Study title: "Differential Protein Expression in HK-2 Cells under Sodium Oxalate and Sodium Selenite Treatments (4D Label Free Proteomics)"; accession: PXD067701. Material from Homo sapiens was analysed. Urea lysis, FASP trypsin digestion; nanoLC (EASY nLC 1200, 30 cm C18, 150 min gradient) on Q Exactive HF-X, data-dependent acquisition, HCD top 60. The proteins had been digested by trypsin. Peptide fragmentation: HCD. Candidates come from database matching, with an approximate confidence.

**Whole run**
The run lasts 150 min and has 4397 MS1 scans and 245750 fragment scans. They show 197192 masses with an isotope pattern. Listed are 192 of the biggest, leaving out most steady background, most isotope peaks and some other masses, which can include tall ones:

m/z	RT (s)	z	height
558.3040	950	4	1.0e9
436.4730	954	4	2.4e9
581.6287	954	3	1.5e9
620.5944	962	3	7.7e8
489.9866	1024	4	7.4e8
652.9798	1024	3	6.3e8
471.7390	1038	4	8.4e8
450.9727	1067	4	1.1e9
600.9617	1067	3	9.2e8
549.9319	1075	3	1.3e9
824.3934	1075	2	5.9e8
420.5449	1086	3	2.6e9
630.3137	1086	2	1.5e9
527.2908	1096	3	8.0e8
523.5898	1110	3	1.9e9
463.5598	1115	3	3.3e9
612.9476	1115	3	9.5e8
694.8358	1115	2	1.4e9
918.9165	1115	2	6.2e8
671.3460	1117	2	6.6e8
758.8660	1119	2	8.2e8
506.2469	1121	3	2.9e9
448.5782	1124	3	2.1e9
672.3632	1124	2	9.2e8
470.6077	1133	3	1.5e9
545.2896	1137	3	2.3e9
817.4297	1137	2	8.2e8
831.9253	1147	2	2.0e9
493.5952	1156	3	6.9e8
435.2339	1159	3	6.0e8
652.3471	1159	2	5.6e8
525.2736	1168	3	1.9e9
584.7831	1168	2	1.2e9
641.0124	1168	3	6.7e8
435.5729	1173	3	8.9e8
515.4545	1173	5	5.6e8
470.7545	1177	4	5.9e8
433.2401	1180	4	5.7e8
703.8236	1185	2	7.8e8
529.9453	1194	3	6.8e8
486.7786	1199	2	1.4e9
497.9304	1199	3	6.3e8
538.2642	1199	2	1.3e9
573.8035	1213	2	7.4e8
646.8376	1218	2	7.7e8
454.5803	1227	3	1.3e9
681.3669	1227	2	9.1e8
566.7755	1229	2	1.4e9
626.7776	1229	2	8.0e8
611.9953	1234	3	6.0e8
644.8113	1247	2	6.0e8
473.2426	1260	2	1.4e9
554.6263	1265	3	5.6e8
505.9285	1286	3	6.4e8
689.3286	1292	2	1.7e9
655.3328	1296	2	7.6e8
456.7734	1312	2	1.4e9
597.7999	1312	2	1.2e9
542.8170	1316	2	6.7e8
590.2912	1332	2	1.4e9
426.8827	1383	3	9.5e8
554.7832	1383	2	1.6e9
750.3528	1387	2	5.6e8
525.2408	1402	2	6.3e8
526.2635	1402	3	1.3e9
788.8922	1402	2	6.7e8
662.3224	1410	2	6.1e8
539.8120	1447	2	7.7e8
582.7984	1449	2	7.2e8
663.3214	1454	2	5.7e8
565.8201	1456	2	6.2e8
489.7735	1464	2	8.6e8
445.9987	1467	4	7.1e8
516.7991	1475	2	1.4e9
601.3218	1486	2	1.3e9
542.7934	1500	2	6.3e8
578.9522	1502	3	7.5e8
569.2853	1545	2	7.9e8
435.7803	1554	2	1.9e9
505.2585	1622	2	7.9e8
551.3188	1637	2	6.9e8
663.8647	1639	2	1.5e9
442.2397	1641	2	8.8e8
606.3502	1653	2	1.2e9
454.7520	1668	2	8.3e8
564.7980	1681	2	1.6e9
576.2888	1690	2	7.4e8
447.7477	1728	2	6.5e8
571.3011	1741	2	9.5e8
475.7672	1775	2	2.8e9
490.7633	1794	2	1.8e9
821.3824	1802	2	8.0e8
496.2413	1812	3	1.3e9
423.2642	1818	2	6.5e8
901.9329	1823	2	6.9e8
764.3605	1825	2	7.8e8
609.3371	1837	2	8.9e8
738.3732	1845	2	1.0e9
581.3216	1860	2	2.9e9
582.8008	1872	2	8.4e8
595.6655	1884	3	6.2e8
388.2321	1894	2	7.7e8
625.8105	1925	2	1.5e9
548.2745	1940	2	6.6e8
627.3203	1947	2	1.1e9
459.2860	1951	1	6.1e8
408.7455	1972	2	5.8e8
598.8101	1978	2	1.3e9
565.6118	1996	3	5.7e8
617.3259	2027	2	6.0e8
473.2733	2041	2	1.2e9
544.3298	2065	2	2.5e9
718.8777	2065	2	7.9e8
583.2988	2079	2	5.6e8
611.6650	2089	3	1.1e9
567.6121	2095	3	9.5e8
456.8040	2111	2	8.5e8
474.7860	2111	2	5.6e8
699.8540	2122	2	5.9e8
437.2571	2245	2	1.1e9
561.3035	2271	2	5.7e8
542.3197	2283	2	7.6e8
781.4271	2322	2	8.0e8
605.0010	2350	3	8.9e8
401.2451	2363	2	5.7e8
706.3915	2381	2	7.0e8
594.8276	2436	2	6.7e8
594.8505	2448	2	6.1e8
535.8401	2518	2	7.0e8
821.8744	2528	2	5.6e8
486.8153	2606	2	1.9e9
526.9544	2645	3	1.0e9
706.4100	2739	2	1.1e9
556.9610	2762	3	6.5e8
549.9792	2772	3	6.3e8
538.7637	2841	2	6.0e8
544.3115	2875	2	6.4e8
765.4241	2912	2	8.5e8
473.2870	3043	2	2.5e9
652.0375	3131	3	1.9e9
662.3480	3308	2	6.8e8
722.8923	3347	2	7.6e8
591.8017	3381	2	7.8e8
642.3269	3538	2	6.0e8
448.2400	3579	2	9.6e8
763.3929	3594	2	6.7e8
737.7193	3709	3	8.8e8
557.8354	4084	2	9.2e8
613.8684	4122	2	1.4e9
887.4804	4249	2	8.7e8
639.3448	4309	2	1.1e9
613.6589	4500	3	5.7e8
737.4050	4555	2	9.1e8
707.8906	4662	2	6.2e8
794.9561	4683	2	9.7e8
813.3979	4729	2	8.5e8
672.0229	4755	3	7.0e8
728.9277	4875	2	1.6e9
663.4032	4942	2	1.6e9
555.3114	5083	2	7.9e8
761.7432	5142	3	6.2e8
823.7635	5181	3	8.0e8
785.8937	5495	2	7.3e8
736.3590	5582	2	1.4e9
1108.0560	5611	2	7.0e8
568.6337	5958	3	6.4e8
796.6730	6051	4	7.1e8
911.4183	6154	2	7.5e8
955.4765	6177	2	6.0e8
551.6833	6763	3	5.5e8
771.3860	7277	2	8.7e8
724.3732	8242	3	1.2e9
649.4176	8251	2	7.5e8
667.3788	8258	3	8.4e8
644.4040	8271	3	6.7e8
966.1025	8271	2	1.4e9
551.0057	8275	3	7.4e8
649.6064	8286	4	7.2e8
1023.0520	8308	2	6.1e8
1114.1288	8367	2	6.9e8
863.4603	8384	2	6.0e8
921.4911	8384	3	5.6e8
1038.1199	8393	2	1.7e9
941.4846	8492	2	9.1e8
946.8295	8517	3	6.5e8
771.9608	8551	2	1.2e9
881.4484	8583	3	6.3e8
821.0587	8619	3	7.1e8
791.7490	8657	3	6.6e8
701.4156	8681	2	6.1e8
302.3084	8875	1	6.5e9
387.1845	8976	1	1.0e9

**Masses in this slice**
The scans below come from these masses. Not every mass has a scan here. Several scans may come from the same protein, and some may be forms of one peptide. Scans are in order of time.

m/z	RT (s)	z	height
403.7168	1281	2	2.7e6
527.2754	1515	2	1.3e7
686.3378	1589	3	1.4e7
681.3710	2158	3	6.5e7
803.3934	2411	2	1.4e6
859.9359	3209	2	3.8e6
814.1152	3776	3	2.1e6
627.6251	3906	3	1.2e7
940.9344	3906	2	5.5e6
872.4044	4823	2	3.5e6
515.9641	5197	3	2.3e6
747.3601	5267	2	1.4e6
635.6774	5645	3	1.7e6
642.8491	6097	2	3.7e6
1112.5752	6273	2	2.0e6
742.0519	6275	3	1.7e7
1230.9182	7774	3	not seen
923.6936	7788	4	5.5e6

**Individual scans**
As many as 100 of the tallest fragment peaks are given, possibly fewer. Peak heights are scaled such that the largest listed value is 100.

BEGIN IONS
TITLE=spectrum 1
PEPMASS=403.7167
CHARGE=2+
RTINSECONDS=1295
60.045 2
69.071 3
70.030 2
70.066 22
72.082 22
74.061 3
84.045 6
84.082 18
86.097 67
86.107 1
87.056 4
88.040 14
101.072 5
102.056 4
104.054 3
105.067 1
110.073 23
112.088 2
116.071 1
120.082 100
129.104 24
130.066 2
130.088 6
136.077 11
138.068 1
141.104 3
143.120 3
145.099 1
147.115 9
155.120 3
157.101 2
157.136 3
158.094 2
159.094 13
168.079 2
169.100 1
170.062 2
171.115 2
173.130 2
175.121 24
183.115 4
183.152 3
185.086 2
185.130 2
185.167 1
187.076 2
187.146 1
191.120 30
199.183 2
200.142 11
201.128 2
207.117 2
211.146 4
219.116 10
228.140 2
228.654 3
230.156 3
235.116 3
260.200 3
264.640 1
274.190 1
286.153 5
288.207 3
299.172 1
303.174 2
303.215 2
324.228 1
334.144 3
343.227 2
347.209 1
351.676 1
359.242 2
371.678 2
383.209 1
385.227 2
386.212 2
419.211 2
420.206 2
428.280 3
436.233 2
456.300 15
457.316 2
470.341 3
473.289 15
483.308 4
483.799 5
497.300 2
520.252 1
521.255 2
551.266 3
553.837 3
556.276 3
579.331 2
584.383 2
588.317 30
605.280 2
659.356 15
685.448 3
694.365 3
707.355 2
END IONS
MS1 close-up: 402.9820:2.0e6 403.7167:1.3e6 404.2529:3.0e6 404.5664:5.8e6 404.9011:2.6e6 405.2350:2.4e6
Ions assigned: 120.082 imm(F) | 588.317 y5 | 191.120 a2 | 175.121 y1 | 72.082 imm(V) | 473.289 y4 | 659.356 y6 | 88.040 imm(D) | 219.116 b2 | 84.045 imm(Q-NH3) | 286.153 y2-NH3 | 101.072 imm(Q) | 334.144 b3 | 158.094 y1-NH3 | 385.227 y3-NH3 | 112.088 imm(R-NH3)
Putative peptide: FADAVQR (fairly confident)

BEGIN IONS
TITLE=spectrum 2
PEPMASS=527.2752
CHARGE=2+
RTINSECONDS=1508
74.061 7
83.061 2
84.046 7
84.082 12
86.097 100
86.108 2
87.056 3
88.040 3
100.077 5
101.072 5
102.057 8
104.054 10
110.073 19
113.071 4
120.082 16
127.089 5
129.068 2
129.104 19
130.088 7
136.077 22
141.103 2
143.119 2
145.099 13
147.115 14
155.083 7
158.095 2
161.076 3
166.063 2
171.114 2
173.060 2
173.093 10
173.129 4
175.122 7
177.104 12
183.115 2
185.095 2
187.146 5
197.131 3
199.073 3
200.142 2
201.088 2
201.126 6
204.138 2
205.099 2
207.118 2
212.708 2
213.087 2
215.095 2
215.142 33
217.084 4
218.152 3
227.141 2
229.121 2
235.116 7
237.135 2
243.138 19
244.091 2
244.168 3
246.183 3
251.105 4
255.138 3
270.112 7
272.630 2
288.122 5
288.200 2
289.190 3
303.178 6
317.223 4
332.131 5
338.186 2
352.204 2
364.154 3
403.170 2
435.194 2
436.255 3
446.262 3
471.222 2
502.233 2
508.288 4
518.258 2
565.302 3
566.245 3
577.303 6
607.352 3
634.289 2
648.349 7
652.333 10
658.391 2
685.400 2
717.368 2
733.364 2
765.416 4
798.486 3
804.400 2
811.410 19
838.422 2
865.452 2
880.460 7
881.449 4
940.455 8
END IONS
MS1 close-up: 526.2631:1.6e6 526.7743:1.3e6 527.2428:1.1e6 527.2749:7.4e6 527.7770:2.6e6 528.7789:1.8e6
Ions assigned: 86.097 imm(L/I) | 215.142 a2 | 136.077 imm(Y) | 129.104 y1-H2O | 811.410 y7 | 243.138 b2 | 147.115 y1 | 84.082 imm(K-NH3) | 173.093 internal EA-CO | 104.054 imm(M) | 102.057 imm(E) | 940.455 y8 | 648.349 y6 | 130.088 y1-NH3 | 84.046 imm(E-H2O) | 577.303 y5 | 332.131 internal AME | 317.223 y3 | 446.262 y4 | 364.154 internal EYA | 246.183 y2 | 171.114 internal AV | 518.258 prec-H2O^2 | 403.170 internal AMEA | 201.088 internal EA | 143.119 internal AV-CO
Putative peptide: IEYAMEAVK (confident)

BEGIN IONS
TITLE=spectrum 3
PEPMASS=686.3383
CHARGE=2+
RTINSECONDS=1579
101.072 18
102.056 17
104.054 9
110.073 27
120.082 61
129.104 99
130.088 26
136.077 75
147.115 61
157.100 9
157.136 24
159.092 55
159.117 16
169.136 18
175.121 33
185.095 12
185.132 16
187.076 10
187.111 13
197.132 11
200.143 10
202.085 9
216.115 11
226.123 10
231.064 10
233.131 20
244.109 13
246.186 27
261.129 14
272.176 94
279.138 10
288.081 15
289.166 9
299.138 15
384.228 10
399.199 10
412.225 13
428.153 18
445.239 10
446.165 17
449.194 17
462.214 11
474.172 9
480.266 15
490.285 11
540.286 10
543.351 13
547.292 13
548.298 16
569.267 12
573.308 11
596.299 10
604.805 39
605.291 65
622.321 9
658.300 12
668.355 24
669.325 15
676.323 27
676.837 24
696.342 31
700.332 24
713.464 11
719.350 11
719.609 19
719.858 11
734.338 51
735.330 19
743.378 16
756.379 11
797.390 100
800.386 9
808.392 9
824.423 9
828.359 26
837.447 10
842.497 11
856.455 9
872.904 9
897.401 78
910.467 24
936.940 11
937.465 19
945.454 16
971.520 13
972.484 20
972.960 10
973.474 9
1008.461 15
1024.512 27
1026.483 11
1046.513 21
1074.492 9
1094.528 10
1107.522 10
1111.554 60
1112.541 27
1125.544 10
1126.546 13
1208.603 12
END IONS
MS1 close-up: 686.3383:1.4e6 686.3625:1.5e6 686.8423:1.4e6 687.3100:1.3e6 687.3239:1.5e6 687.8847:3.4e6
Ions assigned: 797.390 y7 | 136.077 imm(Y) | 120.082 imm(F) | 1111.554 y10 | 604.805 y11^2 | 175.121 y1 | 696.342 y6 | 1024.512 y9 | 910.467 y8 | 233.131 a2 | 102.056 imm(E) | 480.266 y4 | 299.138 internal PSN | 261.129 b2 | 412.225 internal PSNI | 1208.603 y11 | 462.214 b4 | 399.199 y7^2 | 1094.528 y10-NH3 | 596.299 y11-NH3^2
Putative peptide: YPSNITSETGFR (confident)

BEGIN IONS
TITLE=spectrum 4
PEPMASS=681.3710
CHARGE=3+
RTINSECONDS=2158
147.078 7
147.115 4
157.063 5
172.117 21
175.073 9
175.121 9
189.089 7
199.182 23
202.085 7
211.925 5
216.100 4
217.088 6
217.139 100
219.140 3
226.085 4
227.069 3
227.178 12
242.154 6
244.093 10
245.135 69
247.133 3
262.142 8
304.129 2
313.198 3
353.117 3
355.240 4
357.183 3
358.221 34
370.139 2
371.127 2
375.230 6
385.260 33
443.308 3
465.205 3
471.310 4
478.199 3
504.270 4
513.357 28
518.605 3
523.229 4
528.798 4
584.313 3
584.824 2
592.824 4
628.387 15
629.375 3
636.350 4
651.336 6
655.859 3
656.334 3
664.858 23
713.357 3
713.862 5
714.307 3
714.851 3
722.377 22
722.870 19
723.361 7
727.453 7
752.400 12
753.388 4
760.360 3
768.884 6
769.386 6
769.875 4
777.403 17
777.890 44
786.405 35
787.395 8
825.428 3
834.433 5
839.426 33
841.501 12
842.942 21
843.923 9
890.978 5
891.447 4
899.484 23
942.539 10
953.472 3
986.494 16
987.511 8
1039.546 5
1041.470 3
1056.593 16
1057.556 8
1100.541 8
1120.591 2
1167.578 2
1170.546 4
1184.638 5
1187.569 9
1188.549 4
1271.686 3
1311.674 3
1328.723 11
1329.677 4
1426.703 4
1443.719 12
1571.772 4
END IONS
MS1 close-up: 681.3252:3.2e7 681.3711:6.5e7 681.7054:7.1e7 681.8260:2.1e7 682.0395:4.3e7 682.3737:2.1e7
Ions assigned: 217.139 a2 | 245.135 b2 | 777.890 y14-NH3^2 | 786.405 y14^2 | 358.221 b3 | 385.260 y3 | 513.357 y4 | 199.182 internal IL-CO | 664.858 y12^2 | 899.484 y16^2 | 722.377 y13^2 | 842.942 y15^2 | 777.403 y14-H2O^2 | 986.494 b9 | 1056.593 y9 | 628.387 y5 | 1443.719 y13 | 227.178 internal IL | 841.501 y7 | 1328.723 y12 | 244.093 internal QD | 942.539 y8 | 175.121 y1 | 1100.541 b10 | 727.453 y6 | 242.154 internal IQ | 890.978 y16-NH3^2 | 1184.638 y10 | 834.433 y15-NH3^2 | 713.862 y13-NH3^2 | 1039.546 y9-NH3 | 528.798 y9^2 | 216.100 internal SQ | 636.350 y11^2 | 1426.703 y13-NH3 | 355.240 internal LIQ | 592.824 y10^2 | 471.310 b4 | 1571.772 y14 | 443.308 a4 | 584.313 y10-NH3^2 | 656.334 y12-NH3^2 | 655.859 y12-H2O^2 | 713.357 y13-H2O^2 | 1311.674 y12-NH3 | 357.183 internal IQD | 1271.686 y11
Putative peptide: MILIQDGSQNTNVDKPLR (confident)

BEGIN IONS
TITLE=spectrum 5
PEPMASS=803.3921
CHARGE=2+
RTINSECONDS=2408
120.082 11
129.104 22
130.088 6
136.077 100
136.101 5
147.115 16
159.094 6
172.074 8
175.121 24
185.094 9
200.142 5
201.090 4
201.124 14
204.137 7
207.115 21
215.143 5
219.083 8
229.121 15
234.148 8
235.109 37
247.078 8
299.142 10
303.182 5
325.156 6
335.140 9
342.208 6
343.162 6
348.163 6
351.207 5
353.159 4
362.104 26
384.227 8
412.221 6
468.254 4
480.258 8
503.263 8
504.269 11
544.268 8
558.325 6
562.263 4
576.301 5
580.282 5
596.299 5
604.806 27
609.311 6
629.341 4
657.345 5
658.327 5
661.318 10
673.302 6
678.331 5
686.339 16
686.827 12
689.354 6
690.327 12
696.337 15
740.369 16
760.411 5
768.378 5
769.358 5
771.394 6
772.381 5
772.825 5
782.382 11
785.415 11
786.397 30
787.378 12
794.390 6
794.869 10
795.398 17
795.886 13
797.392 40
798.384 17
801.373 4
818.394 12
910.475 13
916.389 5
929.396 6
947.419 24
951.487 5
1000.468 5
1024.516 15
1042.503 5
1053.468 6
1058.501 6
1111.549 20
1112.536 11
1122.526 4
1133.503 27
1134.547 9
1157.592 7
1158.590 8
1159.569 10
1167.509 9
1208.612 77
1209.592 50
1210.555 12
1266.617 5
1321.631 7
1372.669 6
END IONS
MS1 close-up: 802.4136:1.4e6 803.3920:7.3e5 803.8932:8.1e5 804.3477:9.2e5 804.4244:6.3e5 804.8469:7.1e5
Against scan 3, this peptide measures about 234.11 Da heavier. Recurring here: that scan's y4, y6, y7, y8, y9, y10, y11 and y11^2.
Ions assigned: 136.077 imm(Y) | 1208.612 y11 | 797.392 y7 | 235.109 b2 | 604.806 y11^2 | 175.121 y1 | 207.115 a2 | 1111.549 y10 | 686.339 y12^2 | 696.337 y6 | 1024.516 y9 | 910.475 y8 | 1210.555 b11-NH3 | 120.082 imm(F) | 794.869 prec-NH3^2 | 480.258 y4 | 794.390 prec-H2O^2 | 412.221 internal PSNI | 609.311 y5 | 596.299 y11-NH3^2 | 678.331 y6-H2O
Putative peptide: YAYPSNITSETGFR (confident)

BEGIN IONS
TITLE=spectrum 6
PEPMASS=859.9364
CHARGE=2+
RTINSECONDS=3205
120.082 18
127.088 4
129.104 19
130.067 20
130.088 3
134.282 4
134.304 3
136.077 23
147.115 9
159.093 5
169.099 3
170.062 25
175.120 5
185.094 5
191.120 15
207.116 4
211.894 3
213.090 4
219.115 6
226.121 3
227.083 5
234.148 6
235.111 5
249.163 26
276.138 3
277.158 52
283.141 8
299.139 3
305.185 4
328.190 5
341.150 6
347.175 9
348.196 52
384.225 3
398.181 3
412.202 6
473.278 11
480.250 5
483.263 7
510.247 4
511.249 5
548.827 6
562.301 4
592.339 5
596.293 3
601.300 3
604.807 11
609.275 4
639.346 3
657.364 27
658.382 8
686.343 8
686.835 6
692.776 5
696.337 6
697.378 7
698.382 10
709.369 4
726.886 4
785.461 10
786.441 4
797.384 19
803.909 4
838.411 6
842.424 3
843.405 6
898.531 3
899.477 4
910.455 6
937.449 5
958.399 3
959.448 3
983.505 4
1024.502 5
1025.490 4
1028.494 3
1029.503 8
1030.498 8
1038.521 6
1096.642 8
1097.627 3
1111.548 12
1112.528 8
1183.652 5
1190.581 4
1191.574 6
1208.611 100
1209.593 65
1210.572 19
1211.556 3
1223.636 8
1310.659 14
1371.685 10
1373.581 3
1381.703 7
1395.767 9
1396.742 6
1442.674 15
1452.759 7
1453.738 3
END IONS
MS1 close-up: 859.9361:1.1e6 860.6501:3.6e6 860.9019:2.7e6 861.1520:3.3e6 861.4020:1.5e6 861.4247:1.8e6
Against scan 5, this peptide measures about 113.09 Da heavier. Recurring here: scan 5's y6, y7, y8, y9, y10, y11, y11^2 and y12^2. Moved by the same mass: scan 5's b2 to 348.196 (b3 here).
Ions assigned: 1208.611 y11 | 348.196 b3 | 277.158 b2 | 249.163 a2 | 136.077 imm(Y) | 797.384 y7 | 120.082 imm(F) | 1442.674 y13 | 1111.548 y10 | 604.807 y11^2 | 1371.685 y12 | 686.343 y12^2 | 483.263 a4 | 910.455 y8 | 696.337 y6 | 1191.574 y11-NH3 | 1024.502 y9 | 511.249 b4 | 480.250 y4 | 175.120 y1 | 1190.581 y11-H2O | 299.139 internal PSN | 596.293 y11-NH3^2
Putative peptide: IYAYPSNITSETGFR (confident)

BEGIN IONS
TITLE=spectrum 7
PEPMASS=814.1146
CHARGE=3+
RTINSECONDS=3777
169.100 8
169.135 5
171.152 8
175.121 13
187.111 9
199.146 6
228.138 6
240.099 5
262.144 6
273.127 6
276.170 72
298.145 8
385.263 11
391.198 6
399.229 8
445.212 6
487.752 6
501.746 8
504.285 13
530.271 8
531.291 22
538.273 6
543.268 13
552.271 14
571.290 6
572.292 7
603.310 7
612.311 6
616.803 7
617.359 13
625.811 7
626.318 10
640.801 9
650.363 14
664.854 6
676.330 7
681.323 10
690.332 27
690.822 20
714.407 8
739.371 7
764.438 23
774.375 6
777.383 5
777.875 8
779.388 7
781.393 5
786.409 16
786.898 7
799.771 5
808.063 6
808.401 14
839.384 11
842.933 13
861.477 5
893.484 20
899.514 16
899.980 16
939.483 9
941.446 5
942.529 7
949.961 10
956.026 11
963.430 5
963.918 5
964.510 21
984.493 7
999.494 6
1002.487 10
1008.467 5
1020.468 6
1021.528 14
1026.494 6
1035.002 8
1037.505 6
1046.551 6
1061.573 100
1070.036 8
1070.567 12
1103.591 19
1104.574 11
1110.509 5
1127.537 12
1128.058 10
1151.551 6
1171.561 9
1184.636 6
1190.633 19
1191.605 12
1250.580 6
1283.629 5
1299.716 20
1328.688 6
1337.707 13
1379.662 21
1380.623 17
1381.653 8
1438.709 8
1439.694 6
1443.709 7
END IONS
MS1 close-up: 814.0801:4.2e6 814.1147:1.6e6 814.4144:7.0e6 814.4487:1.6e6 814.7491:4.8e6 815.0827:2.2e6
Ions assigned: 1021.528 y18^2 | 842.933 y15^2 | 175.121 y1 | 956.026 y17^2 | 385.263 y3 | 777.875 y14-NH3^2 | 399.229 b4 | 530.271 b5 | 942.529 y8 | 1443.709 y13 | 1328.688 y12 | 228.138 b3 | 664.854 y12^2 | 1184.636 y10 | 777.383 y14-H2O^2
Putative peptide: AGVK(carb)MILIQDGSQNTNVDKPLR (doubtful)

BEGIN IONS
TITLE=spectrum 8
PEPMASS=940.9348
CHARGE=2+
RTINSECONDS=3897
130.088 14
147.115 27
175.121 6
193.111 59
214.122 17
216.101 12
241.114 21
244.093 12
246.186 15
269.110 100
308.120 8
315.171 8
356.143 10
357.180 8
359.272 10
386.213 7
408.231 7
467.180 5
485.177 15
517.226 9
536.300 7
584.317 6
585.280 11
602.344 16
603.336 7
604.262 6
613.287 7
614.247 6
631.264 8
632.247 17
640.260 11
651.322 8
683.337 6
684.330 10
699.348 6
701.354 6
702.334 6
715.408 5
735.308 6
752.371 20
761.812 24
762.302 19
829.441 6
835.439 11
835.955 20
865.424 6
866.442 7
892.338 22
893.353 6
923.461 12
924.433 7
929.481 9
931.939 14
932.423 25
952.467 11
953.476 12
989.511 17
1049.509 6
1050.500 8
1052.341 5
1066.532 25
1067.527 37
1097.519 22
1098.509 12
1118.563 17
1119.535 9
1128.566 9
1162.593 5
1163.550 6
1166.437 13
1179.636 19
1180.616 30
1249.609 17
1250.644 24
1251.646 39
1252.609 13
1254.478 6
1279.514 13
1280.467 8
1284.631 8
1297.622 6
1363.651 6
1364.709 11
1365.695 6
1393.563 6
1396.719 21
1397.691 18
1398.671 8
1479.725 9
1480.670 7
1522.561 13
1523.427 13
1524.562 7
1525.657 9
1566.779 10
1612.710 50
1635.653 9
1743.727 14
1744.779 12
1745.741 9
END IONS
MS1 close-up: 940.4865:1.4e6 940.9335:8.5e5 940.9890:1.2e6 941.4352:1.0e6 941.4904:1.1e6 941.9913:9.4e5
Ions assigned: 269.110 b2 | 1612.710 y13 | 147.115 y1 | 932.423 prec-NH3^2 | 761.812 b12^2 | 892.338 b7 | 241.114 a2 | 1249.609 y10 | 632.247 b5 | 989.511 y8 | 1118.563 y9 | 602.344 y5 | 485.177 b4 | 246.186 y2 | 130.088 y1-NH3 | 931.939 prec-H2O^2 | 1166.437 b9 | 1522.561 b12 | 1279.514 b10 | 640.260 b10^2 | 359.272 y3 | 356.143 b3 | 1635.653 b13 | 357.180 internal LNE | 614.247 b5-H2O | 1393.563 b11 | 604.262 a5 | 467.180 b4-H2O
Putative peptide: HMSEFMEC(cam)NLNELVK (confident)

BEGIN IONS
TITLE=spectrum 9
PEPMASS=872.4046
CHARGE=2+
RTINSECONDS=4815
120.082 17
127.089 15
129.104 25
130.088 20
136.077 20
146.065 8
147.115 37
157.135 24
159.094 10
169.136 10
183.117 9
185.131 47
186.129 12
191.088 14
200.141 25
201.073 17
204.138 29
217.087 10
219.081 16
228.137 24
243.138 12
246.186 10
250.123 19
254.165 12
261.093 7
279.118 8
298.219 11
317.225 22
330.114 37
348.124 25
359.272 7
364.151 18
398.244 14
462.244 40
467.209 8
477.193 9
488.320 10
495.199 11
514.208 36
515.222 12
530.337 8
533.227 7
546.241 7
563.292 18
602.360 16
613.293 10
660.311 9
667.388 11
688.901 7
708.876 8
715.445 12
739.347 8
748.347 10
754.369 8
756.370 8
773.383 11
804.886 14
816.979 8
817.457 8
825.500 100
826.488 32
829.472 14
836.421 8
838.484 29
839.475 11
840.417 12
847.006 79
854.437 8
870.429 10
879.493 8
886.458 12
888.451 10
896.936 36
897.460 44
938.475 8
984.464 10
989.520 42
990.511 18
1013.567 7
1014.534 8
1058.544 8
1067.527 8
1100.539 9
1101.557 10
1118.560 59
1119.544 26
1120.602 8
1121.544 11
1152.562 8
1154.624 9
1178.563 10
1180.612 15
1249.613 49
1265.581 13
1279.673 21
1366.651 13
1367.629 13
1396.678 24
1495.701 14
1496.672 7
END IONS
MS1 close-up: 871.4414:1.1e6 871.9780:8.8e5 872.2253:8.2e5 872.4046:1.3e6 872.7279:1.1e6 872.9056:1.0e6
Compared with scan 8, the neutral mass is about 137.06 Da lighter. Recurring here: that scan's y1, y2, y3, y8, y9 and y10. Moved by the same mass: scan 8's b3 to 219.081 (b2 here), b4 to 348.124 (b3 here), b5 to 495.199 (b4 here).
Ions assigned: 1118.560 y9 | 1249.613 y10 | 989.520 y8 | 330.114 b3-H2O | 147.115 y1 | 129.104 y1-H2O | 348.124 b3 | 1396.678 y11 | 130.088 y1-NH3 | 201.073 b2-H2O | 120.082 imm(F) | 219.081 b2 | 602.360 y5 | 829.472 y7 | 191.088 a2 | 715.445 y6 | 495.199 b4 | 488.320 y4 | 1101.557 y9-NH3 | 246.186 y2 | 1100.539 y9-H2O | 477.193 b4-H2O | 754.369 y12-H2O^2 | 359.272 y3
Putative peptide: MSEFMEC(cam)NLNELVK (confident)

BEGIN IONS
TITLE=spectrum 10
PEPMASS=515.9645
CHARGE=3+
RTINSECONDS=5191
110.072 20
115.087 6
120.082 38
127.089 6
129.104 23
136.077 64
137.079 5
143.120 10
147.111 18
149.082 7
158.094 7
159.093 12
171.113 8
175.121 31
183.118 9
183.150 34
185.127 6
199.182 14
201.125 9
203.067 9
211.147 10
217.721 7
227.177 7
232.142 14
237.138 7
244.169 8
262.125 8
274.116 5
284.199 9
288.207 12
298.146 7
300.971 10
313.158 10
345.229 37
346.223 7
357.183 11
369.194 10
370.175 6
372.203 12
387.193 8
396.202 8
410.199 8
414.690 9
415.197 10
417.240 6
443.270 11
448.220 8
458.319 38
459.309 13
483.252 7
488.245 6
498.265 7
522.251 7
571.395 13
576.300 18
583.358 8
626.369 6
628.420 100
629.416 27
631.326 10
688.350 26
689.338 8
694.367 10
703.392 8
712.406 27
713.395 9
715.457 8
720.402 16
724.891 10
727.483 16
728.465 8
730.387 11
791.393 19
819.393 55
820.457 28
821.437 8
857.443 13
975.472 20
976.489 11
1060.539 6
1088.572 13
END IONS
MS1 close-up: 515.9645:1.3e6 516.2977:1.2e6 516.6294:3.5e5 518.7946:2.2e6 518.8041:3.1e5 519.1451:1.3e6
Ions assigned: 628.420 y6 | 136.077 imm(Y) | 819.393 b7 | 458.319 y4 | 345.229 y3 | 175.121 y1 | 688.350 b6 | 975.472 b9 | 791.393 a7 | 727.483 y7 | 232.142 y2 | 1088.572 b10 | 571.395 y5 | 631.326 b5 | 284.199 internal GLI | 410.199 b7^2 | 158.094 y1-NH3 | 488.245 b9^2 | 137.079 imm(Y) 13C
Putative peptide: YRVPDGMVGLIIGR (confident)

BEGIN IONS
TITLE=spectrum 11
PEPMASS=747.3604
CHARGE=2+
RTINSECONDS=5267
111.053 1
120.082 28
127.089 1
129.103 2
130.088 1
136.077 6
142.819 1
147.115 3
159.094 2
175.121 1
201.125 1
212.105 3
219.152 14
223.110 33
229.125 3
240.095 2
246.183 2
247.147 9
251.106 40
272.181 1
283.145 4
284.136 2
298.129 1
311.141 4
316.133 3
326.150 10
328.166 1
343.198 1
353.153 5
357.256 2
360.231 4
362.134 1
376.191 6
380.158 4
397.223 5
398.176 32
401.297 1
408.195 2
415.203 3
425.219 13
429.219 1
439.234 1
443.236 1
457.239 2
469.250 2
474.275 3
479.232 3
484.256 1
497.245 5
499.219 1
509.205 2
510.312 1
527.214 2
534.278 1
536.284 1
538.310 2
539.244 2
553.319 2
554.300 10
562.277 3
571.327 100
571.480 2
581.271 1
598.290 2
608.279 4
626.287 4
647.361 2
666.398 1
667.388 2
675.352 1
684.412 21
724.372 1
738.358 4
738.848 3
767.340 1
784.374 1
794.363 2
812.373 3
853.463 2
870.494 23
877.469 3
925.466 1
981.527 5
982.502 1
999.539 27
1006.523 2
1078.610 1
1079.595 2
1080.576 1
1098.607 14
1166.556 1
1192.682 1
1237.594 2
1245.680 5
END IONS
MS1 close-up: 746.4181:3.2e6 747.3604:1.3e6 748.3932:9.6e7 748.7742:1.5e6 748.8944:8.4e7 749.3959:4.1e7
Ions assigned: 738.358 prec-H2O^2 | 311.141 b3-NH3 | 738.848 prec-NH3^2 | 877.469 y7 | 647.361 y5 | 1237.594 y10 | 240.095 b2-NH3 | 1006.523 y8 | 175.121 y1 | 401.297 y3 | 1166.556 y9 | 328.166 b3 | 439.234 y7^2
Putative peptide: QQAC(cam)EMVMDILR (tentative)

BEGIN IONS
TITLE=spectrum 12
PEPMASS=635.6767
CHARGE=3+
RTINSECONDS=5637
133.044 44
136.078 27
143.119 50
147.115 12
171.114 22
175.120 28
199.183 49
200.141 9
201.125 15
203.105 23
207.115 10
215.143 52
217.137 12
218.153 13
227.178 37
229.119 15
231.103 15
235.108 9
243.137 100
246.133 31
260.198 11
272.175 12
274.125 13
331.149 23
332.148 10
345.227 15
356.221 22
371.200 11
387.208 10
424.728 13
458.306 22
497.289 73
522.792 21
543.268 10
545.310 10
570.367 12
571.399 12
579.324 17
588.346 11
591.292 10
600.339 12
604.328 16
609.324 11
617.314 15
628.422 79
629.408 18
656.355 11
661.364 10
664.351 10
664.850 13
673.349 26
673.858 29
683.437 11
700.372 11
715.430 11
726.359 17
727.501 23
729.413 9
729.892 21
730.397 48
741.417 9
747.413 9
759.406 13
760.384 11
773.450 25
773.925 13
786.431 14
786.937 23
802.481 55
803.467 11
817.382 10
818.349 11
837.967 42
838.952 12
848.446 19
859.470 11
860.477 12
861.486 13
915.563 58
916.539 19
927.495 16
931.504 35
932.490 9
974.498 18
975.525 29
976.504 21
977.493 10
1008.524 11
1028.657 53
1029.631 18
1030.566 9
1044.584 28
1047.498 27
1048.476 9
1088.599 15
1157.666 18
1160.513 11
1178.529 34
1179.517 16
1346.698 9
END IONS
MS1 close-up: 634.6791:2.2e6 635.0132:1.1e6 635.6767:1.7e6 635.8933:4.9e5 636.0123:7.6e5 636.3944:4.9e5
Compared with scan 10, the neutral mass is about 359.14 Da heavier. Recurring here: scan 10's y1, y3, y5 and y6. Moved by the same mass: scan 10's b6 to 1047.498 (b9 here), b7 to 1178.529 (b10 here).
Ions assigned: 628.422 y6 | 915.563 y9 | 837.967 y15^2 | 1178.529 b10 | 175.120 y1 | 136.078 imm(Y) | 1047.498 b9 | 773.450 y14^2 | 727.501 y7 | 331.149 b5-H2O^2 | 203.105 a2 | 458.306 y4 | 231.103 b2 | 345.227 y3 | 571.399 y5 | 1160.513 b10-H2O | 760.384 b6-H2O | 332.148 a3 | 1030.566 y10
Putative peptide: TEEYRVPDGMVGLIIGR (confident)

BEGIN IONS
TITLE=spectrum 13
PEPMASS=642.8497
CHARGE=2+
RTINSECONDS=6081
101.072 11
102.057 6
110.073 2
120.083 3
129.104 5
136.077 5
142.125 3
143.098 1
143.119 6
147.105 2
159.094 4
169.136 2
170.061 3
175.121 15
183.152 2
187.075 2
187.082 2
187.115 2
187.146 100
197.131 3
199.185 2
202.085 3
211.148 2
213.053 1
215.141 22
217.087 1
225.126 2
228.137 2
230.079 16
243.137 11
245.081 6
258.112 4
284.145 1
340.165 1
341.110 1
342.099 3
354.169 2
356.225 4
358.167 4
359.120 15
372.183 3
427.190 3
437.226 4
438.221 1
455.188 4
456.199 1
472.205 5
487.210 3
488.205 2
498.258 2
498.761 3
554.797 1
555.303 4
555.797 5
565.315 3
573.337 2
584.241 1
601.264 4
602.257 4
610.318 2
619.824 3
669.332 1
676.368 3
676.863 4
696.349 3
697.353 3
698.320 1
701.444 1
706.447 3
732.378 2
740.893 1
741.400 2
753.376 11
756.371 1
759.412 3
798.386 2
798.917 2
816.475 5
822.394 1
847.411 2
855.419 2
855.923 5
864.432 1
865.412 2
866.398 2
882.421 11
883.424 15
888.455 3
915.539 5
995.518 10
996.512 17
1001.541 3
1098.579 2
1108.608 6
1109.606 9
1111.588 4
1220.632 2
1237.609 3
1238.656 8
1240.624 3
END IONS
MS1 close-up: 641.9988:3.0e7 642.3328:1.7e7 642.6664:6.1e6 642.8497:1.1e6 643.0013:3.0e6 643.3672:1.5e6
Ions assigned: none made
Putative peptide: unknown

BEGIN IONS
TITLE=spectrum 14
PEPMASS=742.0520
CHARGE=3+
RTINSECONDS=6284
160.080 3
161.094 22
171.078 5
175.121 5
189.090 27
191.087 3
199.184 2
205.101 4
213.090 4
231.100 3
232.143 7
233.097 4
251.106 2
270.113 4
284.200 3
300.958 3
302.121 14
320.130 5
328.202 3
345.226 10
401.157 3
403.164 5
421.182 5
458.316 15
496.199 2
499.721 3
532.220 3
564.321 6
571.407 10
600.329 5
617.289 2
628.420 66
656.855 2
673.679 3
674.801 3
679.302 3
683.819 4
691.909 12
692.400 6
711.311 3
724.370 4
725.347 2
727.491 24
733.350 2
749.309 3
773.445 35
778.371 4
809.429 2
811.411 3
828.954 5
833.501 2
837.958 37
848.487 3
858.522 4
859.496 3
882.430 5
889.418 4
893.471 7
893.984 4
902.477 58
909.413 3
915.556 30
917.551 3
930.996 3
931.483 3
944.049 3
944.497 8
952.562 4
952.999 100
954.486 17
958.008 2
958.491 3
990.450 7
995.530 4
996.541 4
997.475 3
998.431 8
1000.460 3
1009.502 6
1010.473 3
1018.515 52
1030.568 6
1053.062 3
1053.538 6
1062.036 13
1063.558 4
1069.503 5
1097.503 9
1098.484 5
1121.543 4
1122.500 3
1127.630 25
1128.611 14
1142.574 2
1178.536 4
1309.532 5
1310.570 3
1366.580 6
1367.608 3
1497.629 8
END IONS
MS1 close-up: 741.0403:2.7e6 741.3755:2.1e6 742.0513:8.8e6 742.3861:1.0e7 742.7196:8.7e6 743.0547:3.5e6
Relative to scan 12, this peptide measures about 319.13 Da heavier. The peaks in common include scan 12's y4, y5, y6, y7, y9, y10, y14^2 and y15^2. Shifted by that mass: that scan's b10 to 1497.629 (b13 here).
Ions assigned: 952.999 y17^2 | 628.420 y6 | 902.477 y16^2 | 1018.515 y18^2 | 837.958 y15^2 | 773.445 y14^2 | 915.556 y9 | 189.090 b2 | 1127.630 y11 | 727.491 y7 | 161.094 a2 | 458.316 y4 | 302.121 b3-H2O | 1062.036 y19^2 | 691.909 y13^2 | 345.226 y3 | 571.407 y5 | 1097.503 b9 | 998.431 b8 | 944.497 y17-NH3^2 | 1497.629 b13 | 232.143 y2 | 893.471 y16-H2O^2 | 1030.568 y10 | 564.321 y11^2 | 1366.580 b12 | 1053.538 y19-NH3^2 | 1009.502 y18-H2O^2 | 320.130 b3 | 421.182 b4 | 1069.503 a9 | 171.078 b2-H2O | 175.121 y1 | 828.954 y15-H2O^2 | 403.164 b4-H2O | 233.097 internal MT | 213.090 internal PD | 205.101 internal MT-CO | 270.113 internal PDG | 858.522 y8 | 893.984 y16-NH3^2 | 683.819 b12^2 | 749.309 b13^2 | 674.801 b12-H2O^2 | 231.100 internal TE | 284.200 internal GLI | 328.202 y3-NH3 | 499.721 b8^2 | 532.220 b5-H2O
Putative peptide: TSMTEEYRVPDGMVGLIIGR (confident)

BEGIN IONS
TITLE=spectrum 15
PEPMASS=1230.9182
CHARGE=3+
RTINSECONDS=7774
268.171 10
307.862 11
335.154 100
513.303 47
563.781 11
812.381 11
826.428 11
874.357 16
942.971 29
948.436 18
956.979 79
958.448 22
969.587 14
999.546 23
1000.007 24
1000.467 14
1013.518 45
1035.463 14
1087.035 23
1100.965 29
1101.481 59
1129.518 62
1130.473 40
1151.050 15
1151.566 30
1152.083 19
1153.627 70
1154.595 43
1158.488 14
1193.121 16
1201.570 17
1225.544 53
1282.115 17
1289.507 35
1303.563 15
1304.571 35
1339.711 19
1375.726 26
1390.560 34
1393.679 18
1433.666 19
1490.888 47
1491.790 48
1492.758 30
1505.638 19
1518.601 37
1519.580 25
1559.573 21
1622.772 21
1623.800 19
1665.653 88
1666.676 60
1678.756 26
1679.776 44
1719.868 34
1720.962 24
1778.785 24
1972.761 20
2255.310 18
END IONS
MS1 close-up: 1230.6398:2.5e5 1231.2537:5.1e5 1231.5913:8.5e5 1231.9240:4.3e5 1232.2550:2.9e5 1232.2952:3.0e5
Ions assigned: 335.154 y2 | 1665.653 y13 | 956.979 b18^2 | 1013.518 b19^2 | 1518.601 y12 | 1289.507 y10 | 1390.560 y11 | 1100.965 y18^2 | 1375.726 b13 | 1678.756 b30^2 | 1778.785 y14 | 1087.035 b20^2 | 874.357 y6 | 1158.488 y19^2 | 1035.463 y17^2 | 969.587 b9
Putative peptide: RPYGVGLLIAGYDDMGPHIFQTC(cam)PSANYFDC(cam)R (fairly confident)

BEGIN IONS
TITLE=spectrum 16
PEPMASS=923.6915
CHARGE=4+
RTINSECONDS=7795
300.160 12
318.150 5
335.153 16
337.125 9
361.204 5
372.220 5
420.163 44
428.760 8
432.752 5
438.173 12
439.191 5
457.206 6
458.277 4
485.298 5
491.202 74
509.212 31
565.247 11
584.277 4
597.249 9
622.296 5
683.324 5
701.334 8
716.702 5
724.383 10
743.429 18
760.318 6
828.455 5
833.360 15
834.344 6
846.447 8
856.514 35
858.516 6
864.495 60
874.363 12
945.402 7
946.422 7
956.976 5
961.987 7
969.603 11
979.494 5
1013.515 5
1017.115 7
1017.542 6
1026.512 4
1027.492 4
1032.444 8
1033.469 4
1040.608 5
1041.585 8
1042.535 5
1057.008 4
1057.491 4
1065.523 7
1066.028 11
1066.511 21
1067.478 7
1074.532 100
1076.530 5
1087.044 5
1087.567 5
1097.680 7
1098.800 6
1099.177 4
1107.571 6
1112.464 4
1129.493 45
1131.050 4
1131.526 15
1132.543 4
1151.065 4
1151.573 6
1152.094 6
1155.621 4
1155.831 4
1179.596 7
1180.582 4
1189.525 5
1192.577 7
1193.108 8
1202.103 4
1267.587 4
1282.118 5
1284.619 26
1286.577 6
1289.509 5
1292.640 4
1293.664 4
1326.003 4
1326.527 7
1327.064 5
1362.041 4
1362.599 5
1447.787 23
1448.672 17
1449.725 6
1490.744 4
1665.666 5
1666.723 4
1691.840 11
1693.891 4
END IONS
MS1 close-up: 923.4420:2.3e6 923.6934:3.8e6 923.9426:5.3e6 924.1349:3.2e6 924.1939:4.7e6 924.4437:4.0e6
Compared with scan 15, the neutral mass is about 1.00 Da heavier. Shared peaks include that scan's b9, b18^2, b19^2, b20^2, y2, y6 and y10.
Ions assigned: 1129.493 y9 | 856.514 b8 | 743.429 b7 | 335.153 y2 | 874.363 y6 | 565.247 y9^2 | 969.603 b9 | 597.249 y4 | 1193.108 b22-H2O^2 | 1032.444 y8 | 428.760 b8^2 | 1326.527 y22^2 | 945.402 y7 | 760.318 y5 | 1151.573 b21^2 | 1282.118 b23^2 | 1040.608 b10 | 956.976 b18^2 | 1013.515 b19^2 | 372.220 b7^2 | 1289.509 y10 | 318.150 internal PYG | 1087.044 b20^2 | 485.298 b9^2 | 1202.103 b22^2 | 1362.041 y23^2 | 1490.744 b14 | 1112.464 y9-NH3
Putative peptide: RPYGVGLLIAGYDDMGPHIFQ(deam)TC(cam)PSANYFDC(cam)R (leaning); else RPYGVGLLIAGYDDMGPHIFQTC(cam)PSANYFDC(cam)R with an M+1 precursor (doubtful)

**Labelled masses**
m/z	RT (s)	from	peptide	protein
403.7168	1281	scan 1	FADAVQR	KHSRP
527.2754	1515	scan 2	IEYAMEAVK	PSMA1
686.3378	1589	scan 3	YPSNITSETGFR	TMEM192
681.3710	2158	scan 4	MILIQDGSQNTNVDKPLR	KHSRP
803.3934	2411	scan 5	YAYPSNITSETGFR	TMEM192
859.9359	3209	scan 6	IYAYPSNITSETGFR	TMEM192
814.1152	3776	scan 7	AGVK(carb)MILIQDGSQNTNVDKPLR (only a guess)	KHSRP, if the peptide is right
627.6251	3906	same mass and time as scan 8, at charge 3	HMSEFMEC(cam)NLNELVK	PSMA1
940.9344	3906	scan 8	HMSEFMEC(cam)NLNELVK	PSMA1
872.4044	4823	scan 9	MSEFMEC(cam)NLNELVK	PSMA1
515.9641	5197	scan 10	YRVPDGMVGLIIGR	KHSRP
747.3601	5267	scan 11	QQAC(cam)EMVMDILR (uncertain)	KHSRP, if the peptide is right
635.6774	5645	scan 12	TEEYRVPDGMVGLIIGR	KHSRP
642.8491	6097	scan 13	unknown	-
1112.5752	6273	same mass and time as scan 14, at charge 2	TSMTEEYRVPDGMVGLIIGR	KHSRP
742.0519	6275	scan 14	TSMTEEYRVPDGMVGLIIGR	KHSRP
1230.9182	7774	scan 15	RPYGVGLLIAGYDDMGPHIFQTC(cam)PSANYFDC(cam)R	PSMA1
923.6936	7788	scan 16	RPYGVGLLIAGYDDMGPHIFQ(deam)TC(cam)PSANYFDC(cam)R (uncertain)	PSMA1

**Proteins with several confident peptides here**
- Scans 1, 4, 10, 12 and 14: 5 peptides of Far upstream element-binding protein 2 (KHSRP, Q92945). These scans cover residues 74-80, 143-162 and 267-284 of its 711 residues. Scans 7 and 11 may belong here too.
- Scans 2, 8, 9, 15 and 16: 4 peptides of Proteasome subunit alpha type-1 (PSMA1, P25786). These scans cover residues 22-30, 126-157 and 175-189 of its 263 residues.
- Scans 3, 5 and 6: 3 peptides of Transmembrane protein 192 (TMEM192, Q8IY95). These scans cover residues 212-226 of its 271 residues.